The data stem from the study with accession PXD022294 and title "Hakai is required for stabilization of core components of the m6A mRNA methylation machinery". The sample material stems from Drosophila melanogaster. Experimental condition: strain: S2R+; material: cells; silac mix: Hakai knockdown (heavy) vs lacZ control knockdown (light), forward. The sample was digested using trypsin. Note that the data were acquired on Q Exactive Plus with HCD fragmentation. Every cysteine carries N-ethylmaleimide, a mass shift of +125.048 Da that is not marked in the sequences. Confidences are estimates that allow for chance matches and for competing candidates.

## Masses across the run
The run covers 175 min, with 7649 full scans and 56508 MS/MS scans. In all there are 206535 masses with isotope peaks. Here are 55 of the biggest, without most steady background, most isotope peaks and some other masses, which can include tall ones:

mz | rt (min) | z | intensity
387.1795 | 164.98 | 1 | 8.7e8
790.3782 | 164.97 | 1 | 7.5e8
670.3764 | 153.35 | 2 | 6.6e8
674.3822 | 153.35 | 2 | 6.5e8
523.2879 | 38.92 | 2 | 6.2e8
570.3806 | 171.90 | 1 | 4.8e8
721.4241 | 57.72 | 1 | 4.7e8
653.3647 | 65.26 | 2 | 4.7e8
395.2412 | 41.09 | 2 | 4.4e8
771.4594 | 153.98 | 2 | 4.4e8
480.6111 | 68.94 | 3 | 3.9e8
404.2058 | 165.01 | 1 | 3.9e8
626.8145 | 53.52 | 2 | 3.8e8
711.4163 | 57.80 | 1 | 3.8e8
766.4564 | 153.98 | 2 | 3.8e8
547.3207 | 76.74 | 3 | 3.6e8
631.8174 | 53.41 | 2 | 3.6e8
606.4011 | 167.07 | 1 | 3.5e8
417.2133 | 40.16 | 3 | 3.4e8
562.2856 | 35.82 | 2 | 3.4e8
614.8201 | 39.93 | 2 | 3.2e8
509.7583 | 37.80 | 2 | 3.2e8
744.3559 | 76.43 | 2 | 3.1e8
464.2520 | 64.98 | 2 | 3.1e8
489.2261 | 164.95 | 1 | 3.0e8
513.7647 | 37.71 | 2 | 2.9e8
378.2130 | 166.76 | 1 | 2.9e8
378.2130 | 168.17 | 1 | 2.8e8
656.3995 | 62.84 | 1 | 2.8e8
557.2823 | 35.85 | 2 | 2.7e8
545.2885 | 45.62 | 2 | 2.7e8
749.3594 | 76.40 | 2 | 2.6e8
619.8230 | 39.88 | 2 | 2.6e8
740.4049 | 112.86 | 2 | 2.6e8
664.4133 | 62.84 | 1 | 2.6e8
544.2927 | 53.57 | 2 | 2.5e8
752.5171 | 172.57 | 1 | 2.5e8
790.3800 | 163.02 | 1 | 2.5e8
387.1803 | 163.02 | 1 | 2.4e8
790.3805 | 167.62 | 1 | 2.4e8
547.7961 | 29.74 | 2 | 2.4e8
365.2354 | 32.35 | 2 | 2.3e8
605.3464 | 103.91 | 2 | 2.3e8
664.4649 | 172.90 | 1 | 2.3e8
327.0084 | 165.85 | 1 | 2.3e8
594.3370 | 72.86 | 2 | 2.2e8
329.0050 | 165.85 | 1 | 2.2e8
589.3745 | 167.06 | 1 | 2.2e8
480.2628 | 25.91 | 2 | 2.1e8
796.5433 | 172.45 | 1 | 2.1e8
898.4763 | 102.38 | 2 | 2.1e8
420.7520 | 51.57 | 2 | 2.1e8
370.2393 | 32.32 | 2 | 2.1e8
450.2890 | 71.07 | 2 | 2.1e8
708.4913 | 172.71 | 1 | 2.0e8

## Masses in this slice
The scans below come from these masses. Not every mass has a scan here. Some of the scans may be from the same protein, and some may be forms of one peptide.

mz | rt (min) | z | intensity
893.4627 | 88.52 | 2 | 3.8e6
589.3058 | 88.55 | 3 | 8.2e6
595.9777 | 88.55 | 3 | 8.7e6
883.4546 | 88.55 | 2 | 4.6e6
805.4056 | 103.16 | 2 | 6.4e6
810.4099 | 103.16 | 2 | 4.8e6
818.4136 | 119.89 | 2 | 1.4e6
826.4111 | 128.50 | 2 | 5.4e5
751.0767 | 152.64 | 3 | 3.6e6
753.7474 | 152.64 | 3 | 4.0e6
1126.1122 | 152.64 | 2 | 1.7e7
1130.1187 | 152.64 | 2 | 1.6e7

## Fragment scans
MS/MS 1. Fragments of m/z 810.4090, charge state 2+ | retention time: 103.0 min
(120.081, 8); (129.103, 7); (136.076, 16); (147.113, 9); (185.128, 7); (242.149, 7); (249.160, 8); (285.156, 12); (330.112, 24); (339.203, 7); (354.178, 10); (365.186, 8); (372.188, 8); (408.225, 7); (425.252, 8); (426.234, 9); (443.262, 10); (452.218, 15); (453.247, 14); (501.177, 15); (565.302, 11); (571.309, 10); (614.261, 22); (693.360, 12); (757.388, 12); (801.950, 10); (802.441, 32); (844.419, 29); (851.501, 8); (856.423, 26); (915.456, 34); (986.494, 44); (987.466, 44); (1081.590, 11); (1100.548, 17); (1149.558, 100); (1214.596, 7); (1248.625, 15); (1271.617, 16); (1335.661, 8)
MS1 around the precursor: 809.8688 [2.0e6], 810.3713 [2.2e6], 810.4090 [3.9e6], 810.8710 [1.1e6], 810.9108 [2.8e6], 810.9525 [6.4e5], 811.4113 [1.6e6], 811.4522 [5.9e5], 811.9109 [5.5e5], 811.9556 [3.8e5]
Top candidate: LGNSVYAASWSELGR[Label:13C(6)15N(4)], 99%
Protein: Glutamate-rich WD repeat-containing protein 1 (l(2)09851, Q8SYL1)
Annotated peaks:
(120.081, 8) (unknown); (129.103, 7) (unknown); (136.076, 16) (imm(Y)); (147.113, 9) (unknown); (185.128, 7) (y1); (242.149, 7) (y2); (249.160, 8) (unknown); (285.156, 12) (b3); (330.112, 24) (unknown); (339.203, 7) (unknown); (354.178, 10) (b4-H2O); (365.186, 8) (unknown); (372.188, 8) (b4); (408.225, 7) (unknown); (425.252, 8) (unknown); (426.234, 9) (unknown); (443.262, 10) (unknown); (452.218, 15) (unknown); (453.247, 14) (b5-H2O); (501.177, 15) (unknown); (565.302, 11) (unknown); (571.309, 10) (y5); (614.261, 22) (unknown); (693.360, 12) (unknown); (757.388, 12) (y6); (801.950, 10) (unknown); (802.441, 32) (unknown); (844.419, 29) (y7); (851.501, 8) (unknown); (856.423, 26) (unknown); (915.456, 34) (y8); (986.494, 44) (y9); (987.466, 44) (unknown); (1081.590, 11) (unknown); (1100.548, 17) (unknown); (1149.558, 100) (y10); (1214.596, 7) (unknown); (1248.625, 15) (y11); (1271.617, 16) (unknown); (1335.661, 8) (y12)

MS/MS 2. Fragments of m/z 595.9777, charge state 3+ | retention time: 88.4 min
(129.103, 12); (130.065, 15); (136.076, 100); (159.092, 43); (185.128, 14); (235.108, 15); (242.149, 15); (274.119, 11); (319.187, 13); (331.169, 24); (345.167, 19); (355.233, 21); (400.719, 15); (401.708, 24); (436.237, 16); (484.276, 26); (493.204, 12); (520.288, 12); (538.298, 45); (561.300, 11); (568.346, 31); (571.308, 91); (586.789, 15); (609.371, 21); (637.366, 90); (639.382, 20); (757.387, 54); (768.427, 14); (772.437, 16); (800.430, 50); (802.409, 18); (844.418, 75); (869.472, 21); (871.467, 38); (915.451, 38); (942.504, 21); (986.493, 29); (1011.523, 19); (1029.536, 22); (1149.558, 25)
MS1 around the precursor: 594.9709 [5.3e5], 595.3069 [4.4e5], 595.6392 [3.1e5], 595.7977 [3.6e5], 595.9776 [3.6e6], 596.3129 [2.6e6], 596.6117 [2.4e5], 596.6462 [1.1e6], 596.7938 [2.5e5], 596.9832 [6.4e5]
Against scan 1, the neutral mass is about 166.11 Da heavier. Shared peaks include scan 1's y1, y2, y5, y6, y7, y8, y9 and y10. Moved by the same mass: that scan's b4 to 538.298 (b5 here).
Top candidate: R[Label:13C(6)15N(4)]LGNSVYAASWSELGR[Label:13C(6)15N(4)], 99%
Protein: Glutamate-rich WD repeat-containing protein 1 (l(2)09851, Q8SYL1)
Annotated peaks:
(129.103, 12) (unknown); (130.065, 15) (unknown); (136.076, 100) (imm(Y)); (159.092, 43) (imm(W)); (185.128, 14) (y1); (235.108, 15) (internal YA); (242.149, 15) (y2); (274.119, 11) (internal SW); (319.187, 13) (b6++); (331.169, 24) (unknown); (345.167, 19) (unknown); (355.233, 21) (y3); (400.719, 15) (b7++); (401.708, 24) (unknown); (436.237, 16) (b8++); (484.276, 26) (y4); (493.204, 12) (unknown); (520.288, 12) (b5-H2O); (538.298, 45) (b5); (561.300, 11) (unknown); (568.346, 31) (unknown); (571.308, 91) (y5); (586.789, 15) (unknown); (609.371, 21) (a6); (637.366, 90) (b6); (639.382, 20) (unknown); (757.387, 54) (y6); (768.427, 14) (unknown); (772.437, 16) (a7); (800.430, 50) (b7); (802.409, 18) (unknown); (844.418, 75) (y7); (869.472, 21) (unknown); (871.467, 38) (b8); (915.451, 38) (y8); (942.504, 21) (b9); (986.493, 29) (y9); (1011.523, 19) (b10-H2O); (1029.536, 22) (b10); (1149.558, 25) (y10)

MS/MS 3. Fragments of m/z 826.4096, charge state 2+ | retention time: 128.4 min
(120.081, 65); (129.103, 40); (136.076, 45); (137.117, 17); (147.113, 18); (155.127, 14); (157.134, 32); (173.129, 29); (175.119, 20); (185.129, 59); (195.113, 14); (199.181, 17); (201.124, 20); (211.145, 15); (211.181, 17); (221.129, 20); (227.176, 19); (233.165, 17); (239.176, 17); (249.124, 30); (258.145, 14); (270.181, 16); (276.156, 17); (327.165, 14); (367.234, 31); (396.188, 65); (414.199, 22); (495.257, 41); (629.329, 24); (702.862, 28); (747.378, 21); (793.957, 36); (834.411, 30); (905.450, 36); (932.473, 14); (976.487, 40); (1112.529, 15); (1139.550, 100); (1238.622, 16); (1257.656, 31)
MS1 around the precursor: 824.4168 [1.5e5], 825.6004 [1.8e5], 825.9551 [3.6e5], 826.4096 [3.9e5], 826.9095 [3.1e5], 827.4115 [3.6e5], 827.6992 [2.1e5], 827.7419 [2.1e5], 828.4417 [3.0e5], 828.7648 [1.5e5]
Top candidate: [Acetyl]-LGNSVYAASWSELGR, 85%
Protein: Glutamate-rich WD repeat-containing protein 1 (l(2)09851, Q8SYL1)
Annotated peaks:
(120.081, 65) (unknown); (129.103, 40) (unknown); (136.076, 45) (imm(Y)); (137.117, 17) (unknown); (147.113, 18) (unknown); (155.127, 14) (unknown); (157.134, 32) (unknown); (173.129, 29) (unknown); (175.119, 20) (y1); (185.129, 59) (a2); (195.113, 14) (b2-H2O); (199.181, 17) (unknown); (201.124, 20) (unknown); (211.145, 15) (unknown); (211.181, 17) (unknown); (221.129, 20) (unknown); (227.176, 19) (unknown); (233.165, 17) (unknown); (239.176, 17) (unknown); (249.124, 30) (unknown); (258.145, 14) (unknown); (270.181, 16) (unknown); (276.156, 17) (unknown); (327.165, 14) (b3); (367.234, 31) (unknown); (396.188, 65) (b4-H2O); (414.199, 22) (b4); (495.257, 41) (b5-H2O); (629.329, 24) (unknown); (702.862, 28) (unknown); (747.378, 21) (unknown); (793.957, 36) (unknown); (834.411, 30) (y7); (905.450, 36) (unknown); (932.473, 14) (unknown); (976.487, 40) (y9); (1112.529, 15) (unknown); (1139.550, 100) (y10); (1238.622, 16) (y11); (1257.656, 31) (unknown)

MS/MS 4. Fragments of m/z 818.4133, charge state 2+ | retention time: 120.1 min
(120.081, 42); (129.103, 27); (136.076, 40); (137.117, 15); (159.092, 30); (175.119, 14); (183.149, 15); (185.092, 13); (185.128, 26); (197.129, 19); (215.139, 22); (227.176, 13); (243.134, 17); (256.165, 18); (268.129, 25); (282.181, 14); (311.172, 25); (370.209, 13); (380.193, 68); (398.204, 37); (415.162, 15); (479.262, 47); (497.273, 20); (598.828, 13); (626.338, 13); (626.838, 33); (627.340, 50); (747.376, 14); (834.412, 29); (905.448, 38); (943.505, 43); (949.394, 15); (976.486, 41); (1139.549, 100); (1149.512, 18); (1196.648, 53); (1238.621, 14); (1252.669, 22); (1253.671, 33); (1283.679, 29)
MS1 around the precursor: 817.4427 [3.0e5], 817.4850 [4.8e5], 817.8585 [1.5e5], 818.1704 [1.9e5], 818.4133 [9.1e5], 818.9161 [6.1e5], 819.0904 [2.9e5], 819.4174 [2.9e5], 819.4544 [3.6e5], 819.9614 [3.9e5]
Compared with scan 3, this peptide measures about 15.99 Da lighter. Recurring here: that scan's y1, y7, y9, y10 and y11. Moved by the same mass: that scan's b3 to 311.172, b4 to 398.204.
Top candidate: [Delta:H(2)C(2)]-LGNSVYAASWSELGR, 90%
Protein: Glutamate-rich WD repeat-containing protein 1 (l(2)09851, Q8SYL1)
Annotated peaks:
(120.081, 42) (unknown); (129.103, 27) (unknown); (136.076, 40) (imm(Y)); (137.117, 15) (unknown); (159.092, 30) (imm(W)); (175.119, 14) (y1); (183.149, 15) (unknown); (185.092, 13) (unknown); (185.128, 26) (unknown); (197.129, 19) (b2); (215.139, 22) (internal EL-CO); (227.176, 13) (unknown); (243.134, 17) (internal EL); (256.165, 18) (unknown); (268.129, 25) (unknown); (282.181, 14) (unknown); (311.172, 25) (b3); (370.209, 13) (a4); (380.193, 68) (b4-H2O); (398.204, 37) (b4); (415.162, 15) (unknown); (479.262, 47) (b5-H2O); (497.273, 20) (b5); (598.828, 13) (unknown); (626.338, 13) (unknown); (626.838, 33) (unknown); (627.340, 50) (unknown); (747.376, 14) (y6); (834.412, 29) (y7); (905.448, 38) (y8); (943.505, 43) (unknown); (949.394, 15) (unknown); (976.486, 41) (y9); (1139.549, 100) (y10); (1149.512, 18) (unknown); (1196.648, 53) (unknown); (1238.621, 14) (y11); (1252.669, 22) (unknown); (1253.671, 33) (unknown); (1283.679, 29) (unknown)

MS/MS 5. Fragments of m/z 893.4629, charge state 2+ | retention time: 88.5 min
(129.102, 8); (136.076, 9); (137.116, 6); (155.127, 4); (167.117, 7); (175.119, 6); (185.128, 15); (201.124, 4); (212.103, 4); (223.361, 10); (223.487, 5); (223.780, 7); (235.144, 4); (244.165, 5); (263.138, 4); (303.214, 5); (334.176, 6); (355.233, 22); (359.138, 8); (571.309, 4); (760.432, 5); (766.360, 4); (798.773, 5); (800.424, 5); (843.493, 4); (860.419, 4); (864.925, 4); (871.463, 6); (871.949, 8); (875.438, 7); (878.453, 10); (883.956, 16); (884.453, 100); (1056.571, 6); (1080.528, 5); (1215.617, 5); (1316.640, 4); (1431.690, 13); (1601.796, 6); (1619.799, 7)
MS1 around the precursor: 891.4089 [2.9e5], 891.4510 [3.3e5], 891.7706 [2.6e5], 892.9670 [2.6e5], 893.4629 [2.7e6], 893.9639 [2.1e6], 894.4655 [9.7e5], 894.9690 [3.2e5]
The same neutral mass as scan 2, at another charge and at about the same time. The peaks in common include that scan's b7, b8, y1, y3 and y5.
Top candidate: R[Label:13C(6)15N(4)]LGNSVYAASWSELGR[Label:13C(6)15N(4)], 80%
Protein: Glutamate-rich WD repeat-containing protein 1 (l(2)09851, Q8SYL1), if the peptide is right
Annotated peaks:
(129.102, 8) (unknown); (136.076, 9) (imm(Y)); (137.116, 6) (unknown); (155.127, 4) (unknown); (167.117, 7) (y1-H2O); (175.119, 6) (unknown); (185.128, 15) (y1); (201.124, 4) (unknown); (212.103, 4) (unknown); (223.361, 10) (unknown); (223.487, 5) (unknown); (223.780, 7) (unknown); (235.144, 4) (internal VY-CO); (244.165, 5) (unknown); (263.138, 4) (internal VY); (303.214, 5) (unknown); (334.176, 6) (internal VYA); (355.233, 22) (y3); (359.138, 8) (unknown); (571.309, 4) (y5); (760.432, 5) (unknown); (766.360, 4) (unknown); (798.773, 5) (unknown); (800.424, 5) (b7); (843.493, 4) (unknown); (860.419, 4) (unknown); (864.925, 4) (unknown); (871.463, 6) (b8); (871.949, 8) (unknown); (875.438, 7) (unknown); (878.453, 10) (unknown); (883.956, 16) (unknown); (884.453, 100) (p-H2O++); (1056.571, 6) (unknown); (1080.528, 5) (unknown); (1215.617, 5) (b11); (1316.640, 4) (unknown); (1431.690, 13) (b13); (1601.796, 6) (b15); (1619.799, 7) (y15)

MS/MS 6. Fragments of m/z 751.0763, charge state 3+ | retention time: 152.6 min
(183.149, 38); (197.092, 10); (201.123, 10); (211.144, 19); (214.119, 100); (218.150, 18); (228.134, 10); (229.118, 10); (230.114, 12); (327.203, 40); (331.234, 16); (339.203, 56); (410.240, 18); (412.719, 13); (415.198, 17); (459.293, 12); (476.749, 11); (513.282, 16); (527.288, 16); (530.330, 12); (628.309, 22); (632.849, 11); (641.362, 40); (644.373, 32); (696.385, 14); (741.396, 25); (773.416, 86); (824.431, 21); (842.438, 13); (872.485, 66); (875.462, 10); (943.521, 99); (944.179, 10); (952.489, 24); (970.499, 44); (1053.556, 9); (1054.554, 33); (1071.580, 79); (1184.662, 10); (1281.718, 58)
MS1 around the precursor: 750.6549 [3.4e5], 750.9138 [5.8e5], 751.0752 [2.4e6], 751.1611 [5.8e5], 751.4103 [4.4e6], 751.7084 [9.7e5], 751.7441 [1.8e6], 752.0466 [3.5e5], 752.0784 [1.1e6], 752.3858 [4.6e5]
Top candidate: VNIWDLTQPLQAVENAQLAK, 99%
Protein: Glutamate-rich WD repeat-containing protein 1 (l(2)09851, Q8SYL1)
Annotated peaks:
(183.149, 38) (internal PL-CO); (197.092, 10) (b2-NH3); (201.123, 10) (y2-NH3); (211.144, 19) (internal PL); (214.119, 100) (b2); (218.150, 18) (y2); (228.134, 10) (internal NI); (229.118, 10) (internal DL); (230.114, 12) (internal TQ); (327.203, 40) (b3); (331.234, 16) (y3); (339.203, 56) (internal QPL); (410.240, 18) (internal PLQA); (412.719, 13) (unknown); (415.198, 17) (internal IWD); (459.293, 12) (y4); (476.749, 11) (unknown); (513.282, 16) (b4); (527.288, 16) (y10-H2O++); (530.330, 12) (y5); (628.309, 22) (b5); (632.849, 11) (y12-NH3++); (641.362, 40) (y12++); (644.373, 32) (y6); (696.385, 14) (y13-H2O++); (741.396, 25) (b6); (773.416, 86) (y7); (824.431, 21) (b7-H2O); (842.438, 13) (b7); (872.485, 66) (y8); (875.462, 10) (unknown); (943.521, 99) (y9); (944.179, 10) (unknown); (952.489, 24) (b8-H2O); (970.499, 44) (b8); (1053.556, 9) (unknown); (1054.554, 33) (y10-NH3); (1071.580, 79) (y10); (1184.662, 10) (y11); (1281.718, 58) (y12)

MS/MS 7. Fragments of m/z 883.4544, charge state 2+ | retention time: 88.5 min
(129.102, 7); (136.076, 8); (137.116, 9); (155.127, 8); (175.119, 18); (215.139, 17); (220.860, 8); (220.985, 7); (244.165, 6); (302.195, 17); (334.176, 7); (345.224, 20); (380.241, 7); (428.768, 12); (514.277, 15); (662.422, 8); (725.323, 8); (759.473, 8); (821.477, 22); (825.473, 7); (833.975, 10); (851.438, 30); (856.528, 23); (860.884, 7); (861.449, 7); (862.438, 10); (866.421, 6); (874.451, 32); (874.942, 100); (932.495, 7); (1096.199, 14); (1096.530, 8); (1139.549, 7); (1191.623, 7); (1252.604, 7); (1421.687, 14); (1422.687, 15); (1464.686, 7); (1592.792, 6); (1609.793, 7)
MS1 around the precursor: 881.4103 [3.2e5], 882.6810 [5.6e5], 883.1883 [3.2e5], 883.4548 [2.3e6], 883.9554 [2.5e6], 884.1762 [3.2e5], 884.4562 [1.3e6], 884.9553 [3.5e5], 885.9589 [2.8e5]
Top candidate: RLGNSVYAASWSELGR, 90%
Protein: Glutamate-rich WD repeat-containing protein 1 (l(2)09851, Q8SYL1)
Annotated peaks:
(129.102, 7) (unknown); (136.076, 8) (imm(Y)); (137.116, 9) (unknown); (155.127, 8) (unknown); (175.119, 18) (y1); (215.139, 17) (unknown); (220.860, 8) (unknown); (220.985, 7) (unknown); (244.165, 6) (unknown); (302.195, 17) (unknown); (334.176, 7) (internal VYA); (345.224, 20) (y3); (380.241, 7) (unknown); (428.768, 12) (unknown); (514.277, 15) (unknown); (662.422, 8) (unknown); (725.323, 8) (unknown); (759.473, 8) (unknown); (821.477, 22) (unknown); (825.473, 7) (unknown); (833.975, 10) (unknown); (851.438, 30) (unknown); (856.528, 23) (unknown); (860.884, 7) (unknown); (861.449, 7) (unknown); (862.438, 10) (unknown); (866.421, 6) (unknown); (874.451, 32) (p-H2O++); (874.942, 100) (p-NH3++); (932.495, 7) (b9); (1096.199, 14) (unknown); (1096.530, 8) (unknown); (1139.549, 7) (y10); (1191.623, 7) (unknown); (1252.604, 7) (unknown); (1421.687, 14) (b13); (1422.687, 15) (b13 M+1); (1464.686, 7) (unknown); (1592.792, 6) (unknown); (1609.793, 7) (y15)

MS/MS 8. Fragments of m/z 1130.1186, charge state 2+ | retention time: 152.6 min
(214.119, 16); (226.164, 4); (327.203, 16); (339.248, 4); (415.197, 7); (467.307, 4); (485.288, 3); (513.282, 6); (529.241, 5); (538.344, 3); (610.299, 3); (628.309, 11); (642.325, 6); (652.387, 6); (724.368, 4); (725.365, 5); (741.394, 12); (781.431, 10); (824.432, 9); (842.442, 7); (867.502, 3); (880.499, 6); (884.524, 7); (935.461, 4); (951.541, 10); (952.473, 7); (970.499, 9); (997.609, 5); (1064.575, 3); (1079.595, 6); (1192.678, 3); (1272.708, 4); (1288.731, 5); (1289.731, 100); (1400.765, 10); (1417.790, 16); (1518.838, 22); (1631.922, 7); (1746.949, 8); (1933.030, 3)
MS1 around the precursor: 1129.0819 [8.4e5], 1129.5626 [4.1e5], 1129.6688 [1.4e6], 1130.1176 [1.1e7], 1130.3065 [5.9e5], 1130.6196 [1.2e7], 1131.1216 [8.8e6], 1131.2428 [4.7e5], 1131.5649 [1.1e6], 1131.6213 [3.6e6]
Against scan 6, the neutral mass is about 8.02 Da heavier. Recurring here: scan 6's b2, b3, b4, b5, b6, b7 and b8. Shifted by that mass: that scan's y2 to 226.164, y3 to 339.248, y4 to 467.307, y5 to 538.344, y6 to 652.387.
Top candidate: VNIWDLTQPLQAVENAQLAK[Label:13C(6)15N(2)], 99%
Protein: Glutamate-rich WD repeat-containing protein 1 (l(2)09851, Q8SYL1)
Annotated peaks:
(214.119, 16) (b2); (226.164, 4) (y2); (327.203, 16) (b3); (339.248, 4) (y3); (415.197, 7) (internal IWD); (467.307, 4) (y4); (485.288, 3) (a4); (513.282, 6) (b4); (529.241, 5) (internal NIWD); (538.344, 3) (y5); (610.299, 3) (b5-H2O); (628.309, 11) (b5); (642.325, 6) (unknown); (652.387, 6) (y6); (724.368, 4) (b6-NH3); (725.365, 5) (unknown); (741.394, 12) (b6); (781.431, 10) (y7); (824.432, 9) (b7-H2O); (842.442, 7) (b7); (867.502, 3) (unknown); (880.499, 6) (y8); (884.524, 7) (unknown); (935.461, 4) (unknown); (951.541, 10) (y9); (952.473, 7) (unknown); (970.499, 9) (b8); (997.609, 5) (unknown); (1064.575, 3) (unknown); (1079.595, 6) (y10); (1192.678, 3) (y11); (1272.708, 4) (y12-NH3); (1288.731, 5) (unknown); (1289.731, 100) (y12); (1400.765, 10) (y13-NH3); (1417.790, 16) (y13); (1518.838, 22) (y14); (1631.922, 7) (y15); (1746.949, 8) (y16); (1933.030, 3) (y17)

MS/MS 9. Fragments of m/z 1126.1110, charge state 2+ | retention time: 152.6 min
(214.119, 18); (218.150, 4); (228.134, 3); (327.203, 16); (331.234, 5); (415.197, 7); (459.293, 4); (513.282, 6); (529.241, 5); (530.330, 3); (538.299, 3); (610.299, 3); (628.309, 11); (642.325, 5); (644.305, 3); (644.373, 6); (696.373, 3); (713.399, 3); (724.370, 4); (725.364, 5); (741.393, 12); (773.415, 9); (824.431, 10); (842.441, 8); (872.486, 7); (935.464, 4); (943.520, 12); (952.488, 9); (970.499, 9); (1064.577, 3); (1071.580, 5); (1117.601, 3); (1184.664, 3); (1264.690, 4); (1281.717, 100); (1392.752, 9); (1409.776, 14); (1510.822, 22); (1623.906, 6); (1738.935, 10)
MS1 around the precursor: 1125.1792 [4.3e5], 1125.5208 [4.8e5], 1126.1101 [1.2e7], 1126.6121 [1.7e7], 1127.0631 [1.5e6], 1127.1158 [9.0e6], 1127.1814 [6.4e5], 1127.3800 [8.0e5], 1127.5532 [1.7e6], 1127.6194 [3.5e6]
The same neutral mass as scan 6, at another charge and at about the same time. The peaks in common include scan 6's y5, y6, y7, y8, y9, y10, y11 and y12.
Top candidate: VNIWDLTQPLQAVENAQLAK, 99%
Protein: Glutamate-rich WD repeat-containing protein 1 (l(2)09851, Q8SYL1)
Annotated peaks:
(214.119, 18) (b2); (218.150, 4) (y2); (228.134, 3) (internal NI); (327.203, 16) (b3); (331.234, 5) (y3); (415.197, 7) (internal IWD); (459.293, 4) (y4); (513.282, 6) (b4); (529.241, 5) (internal NIWD); (530.330, 3) (y5); (538.299, 3) (unknown); (610.299, 3) (b5-H2O); (628.309, 11) (b5); (642.325, 5) (unknown); (644.305, 3) (unknown); (644.373, 6) (y6); (696.373, 3) (unknown); (713.399, 3) (a6); (724.370, 4) (b6-NH3); (725.364, 5) (unknown); (741.393, 12) (b6); (773.415, 9) (y7); (824.431, 10) (b7-H2O); (842.441, 8) (b7); (872.486, 7) (y8); (935.464, 4) (unknown); (943.520, 12) (y9); (952.488, 9) (b8-H2O); (970.499, 9) (b8); (1064.577, 3) (unknown); (1071.580, 5) (y10); (1117.601, 3) (p-NH3++); (1184.664, 3) (y11); (1264.690, 4) (y12-NH3); (1281.717, 100) (y12); (1392.752, 9) (y13-NH3); (1409.776, 14) (y13); (1510.822, 22) (y14); (1623.906, 6) (y15); (1738.935, 10) (y16)

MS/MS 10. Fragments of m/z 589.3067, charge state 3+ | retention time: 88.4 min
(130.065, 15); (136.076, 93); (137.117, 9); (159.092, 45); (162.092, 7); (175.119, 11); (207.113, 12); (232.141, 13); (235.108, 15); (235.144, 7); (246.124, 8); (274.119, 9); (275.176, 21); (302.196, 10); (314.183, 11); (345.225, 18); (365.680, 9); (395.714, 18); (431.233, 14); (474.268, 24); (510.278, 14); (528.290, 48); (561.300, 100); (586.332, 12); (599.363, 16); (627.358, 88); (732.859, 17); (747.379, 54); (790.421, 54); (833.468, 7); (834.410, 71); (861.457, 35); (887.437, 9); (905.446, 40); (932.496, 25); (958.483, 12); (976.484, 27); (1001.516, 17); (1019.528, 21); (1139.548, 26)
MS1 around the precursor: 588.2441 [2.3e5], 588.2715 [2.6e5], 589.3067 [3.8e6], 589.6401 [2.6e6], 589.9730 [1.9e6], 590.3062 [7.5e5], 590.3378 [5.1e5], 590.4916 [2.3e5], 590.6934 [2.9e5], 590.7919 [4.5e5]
The same neutral mass as scan 7, at another charge and at about the same time. The peaks in common include scan 7's b9, y1, y3 and y10.
Top candidate: RLGNSVYAASWSELGR, 99%
Protein: Glutamate-rich WD repeat-containing protein 1 (l(2)09851, Q8SYL1)
Annotated peaks:
(130.065, 15) (unknown); (136.076, 93) (imm(Y)); (137.117, 9) (unknown); (159.092, 45) (imm(W)); (162.092, 7) (unknown); (175.119, 11) (y1); (207.113, 12) (internal YA-CO); (232.141, 13) (y2); (235.108, 15) (internal YA); (235.144, 7) (unknown); (246.124, 8) (internal SW-CO); (274.119, 9) (internal SW); (275.176, 21) (unknown); (302.196, 10) (unknown); (314.183, 11) (b6++); (345.225, 18) (y3); (365.680, 9) (y6-NH3++); (395.714, 18) (b7++); (431.233, 14) (b8++); (474.268, 24) (y4); (510.278, 14) (b5-H2O); (528.290, 48) (b5); (561.300, 100) (y5); (586.332, 12) (unknown); (599.363, 16) (a6); (627.358, 88) (b6); (732.859, 17) (unknown); (747.379, 54) (y6); (790.421, 54) (b7); (833.468, 7) (a8); (834.410, 71) (y7); (861.457, 35) (b8); (887.437, 9) (y8-H2O); (905.446, 40) (y8); (932.496, 25) (b9); (958.483, 12) (y9-H2O); (976.484, 27) (y9); (1001.516, 17) (b10-H2O); (1019.528, 21) (b10); (1139.548, 26) (y10)

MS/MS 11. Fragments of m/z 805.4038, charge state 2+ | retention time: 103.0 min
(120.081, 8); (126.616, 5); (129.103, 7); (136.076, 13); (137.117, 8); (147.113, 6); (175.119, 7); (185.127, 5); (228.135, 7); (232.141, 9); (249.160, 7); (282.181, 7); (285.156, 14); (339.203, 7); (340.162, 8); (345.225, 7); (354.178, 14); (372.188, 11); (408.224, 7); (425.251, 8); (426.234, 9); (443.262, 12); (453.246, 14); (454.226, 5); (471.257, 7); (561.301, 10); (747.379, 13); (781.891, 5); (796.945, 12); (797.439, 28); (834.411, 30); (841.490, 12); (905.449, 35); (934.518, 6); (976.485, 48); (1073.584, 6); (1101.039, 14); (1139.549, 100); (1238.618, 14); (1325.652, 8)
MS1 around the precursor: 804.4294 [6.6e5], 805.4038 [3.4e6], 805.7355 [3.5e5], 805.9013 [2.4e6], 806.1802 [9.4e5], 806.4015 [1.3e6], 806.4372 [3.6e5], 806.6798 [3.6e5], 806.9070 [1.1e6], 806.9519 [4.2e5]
Against scan 1, the neutral mass is about 10.01 Da lighter. Recurring here: that scan's b3 and b4. Shifted by that mass: scan 1's y1 to 175.119, y2 to 232.141, y5 to 561.301, y6 to 747.379, y7 to 834.411.
Top candidate: LGNSVYAASWSELGR, 99%
Protein: Glutamate-rich WD repeat-containing protein 1 (l(2)09851, Q8SYL1)
Annotated peaks:
(120.081, 8) (unknown); (126.616, 5) (unknown); (129.103, 7) (unknown); (136.076, 13) (imm(Y)); (137.117, 8) (unknown); (147.113, 6) (unknown); (175.119, 7) (y1); (185.127, 5) (unknown); (228.135, 7) (unknown); (232.141, 9) (y2); (249.160, 7) (unknown); (282.181, 7) (unknown); (285.156, 14) (b3); (339.203, 7) (unknown); (340.162, 8) (unknown); (345.225, 7) (y3); (354.178, 14) (b4-H2O); (372.188, 11) (b4); (408.224, 7) (unknown); (425.251, 8) (unknown); (426.234, 9) (unknown); (443.262, 12) (a5); (453.246, 14) (b5-H2O); (454.226, 5) (b5-NH3); (471.257, 7) (b5); (561.301, 10) (y5); (747.379, 13) (y6); (781.891, 5) (unknown); (796.945, 12) (unknown); (797.439, 28) (unknown); (834.411, 30) (y7); (841.490, 12) (unknown); (905.449, 35) (y8); (934.518, 6) (unknown); (976.485, 48) (y9); (1073.584, 6) (unknown); (1101.039, 14) (unknown); (1139.549, 100) (y10); (1238.618, 14) (y11); (1325.652, 8) (y12)

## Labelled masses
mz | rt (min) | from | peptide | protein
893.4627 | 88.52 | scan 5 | R[Label:13C(6)15N(4)]LGNSVYAASWSELGR[Label:13C(6)15N(4)] (uncertain) | Glutamate-rich WD repeat-containing protein 1 (Q8SYL1), if the peptide is right
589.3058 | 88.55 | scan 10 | RLGNSVYAASWSELGR | Glutamate-rich WD repeat-containing protein 1 (Q8SYL1)
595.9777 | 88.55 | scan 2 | R[Label:13C(6)15N(4)]LGNSVYAASWSELGR[Label:13C(6)15N(4)] | Glutamate-rich WD repeat-containing protein 1 (Q8SYL1)
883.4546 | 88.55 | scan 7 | RLGNSVYAASWSELGR | Glutamate-rich WD repeat-containing protein 1 (Q8SYL1)
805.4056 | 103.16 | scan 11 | LGNSVYAASWSELGR | Glutamate-rich WD repeat-containing protein 1 (Q8SYL1)
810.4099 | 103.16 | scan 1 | LGNSVYAASWSELGR[Label:13C(6)15N(4)] | Glutamate-rich WD repeat-containing protein 1 (Q8SYL1)
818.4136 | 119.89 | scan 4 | [Delta:H(2)C(2)]-LGNSVYAASWSELGR | Glutamate-rich WD repeat-containing protein 1 (Q8SYL1)
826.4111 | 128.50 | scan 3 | [Acetyl]-LGNSVYAASWSELGR | Glutamate-rich WD repeat-containing protein 1 (Q8SYL1)
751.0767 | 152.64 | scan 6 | VNIWDLTQPLQAVENAQLAK | Glutamate-rich WD repeat-containing protein 1 (Q8SYL1)
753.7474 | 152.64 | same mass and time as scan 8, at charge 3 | VNIWDLTQPLQAVENAQLAK[Label:13C(6)15N(2)] | Glutamate-rich WD repeat-containing protein 1 (Q8SYL1)
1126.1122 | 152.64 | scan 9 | VNIWDLTQPLQAVENAQLAK | Glutamate-rich WD repeat-containing protein 1 (Q8SYL1)
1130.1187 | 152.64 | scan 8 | VNIWDLTQPLQAVENAQLAK[Label:13C(6)15N(2)] | Glutamate-rich WD repeat-containing protein 1 (Q8SYL1)

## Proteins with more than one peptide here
- Scans 1, 2, 3, 4, 6, 7, 8, 9, 10 and 11: 3 peptides of Glutamate-rich WD repeat-containing protein 1 (l(2)09851, Q8SYL1). These scans cover residues 170-205 of its 456 residues. Scan 5 may belong here too.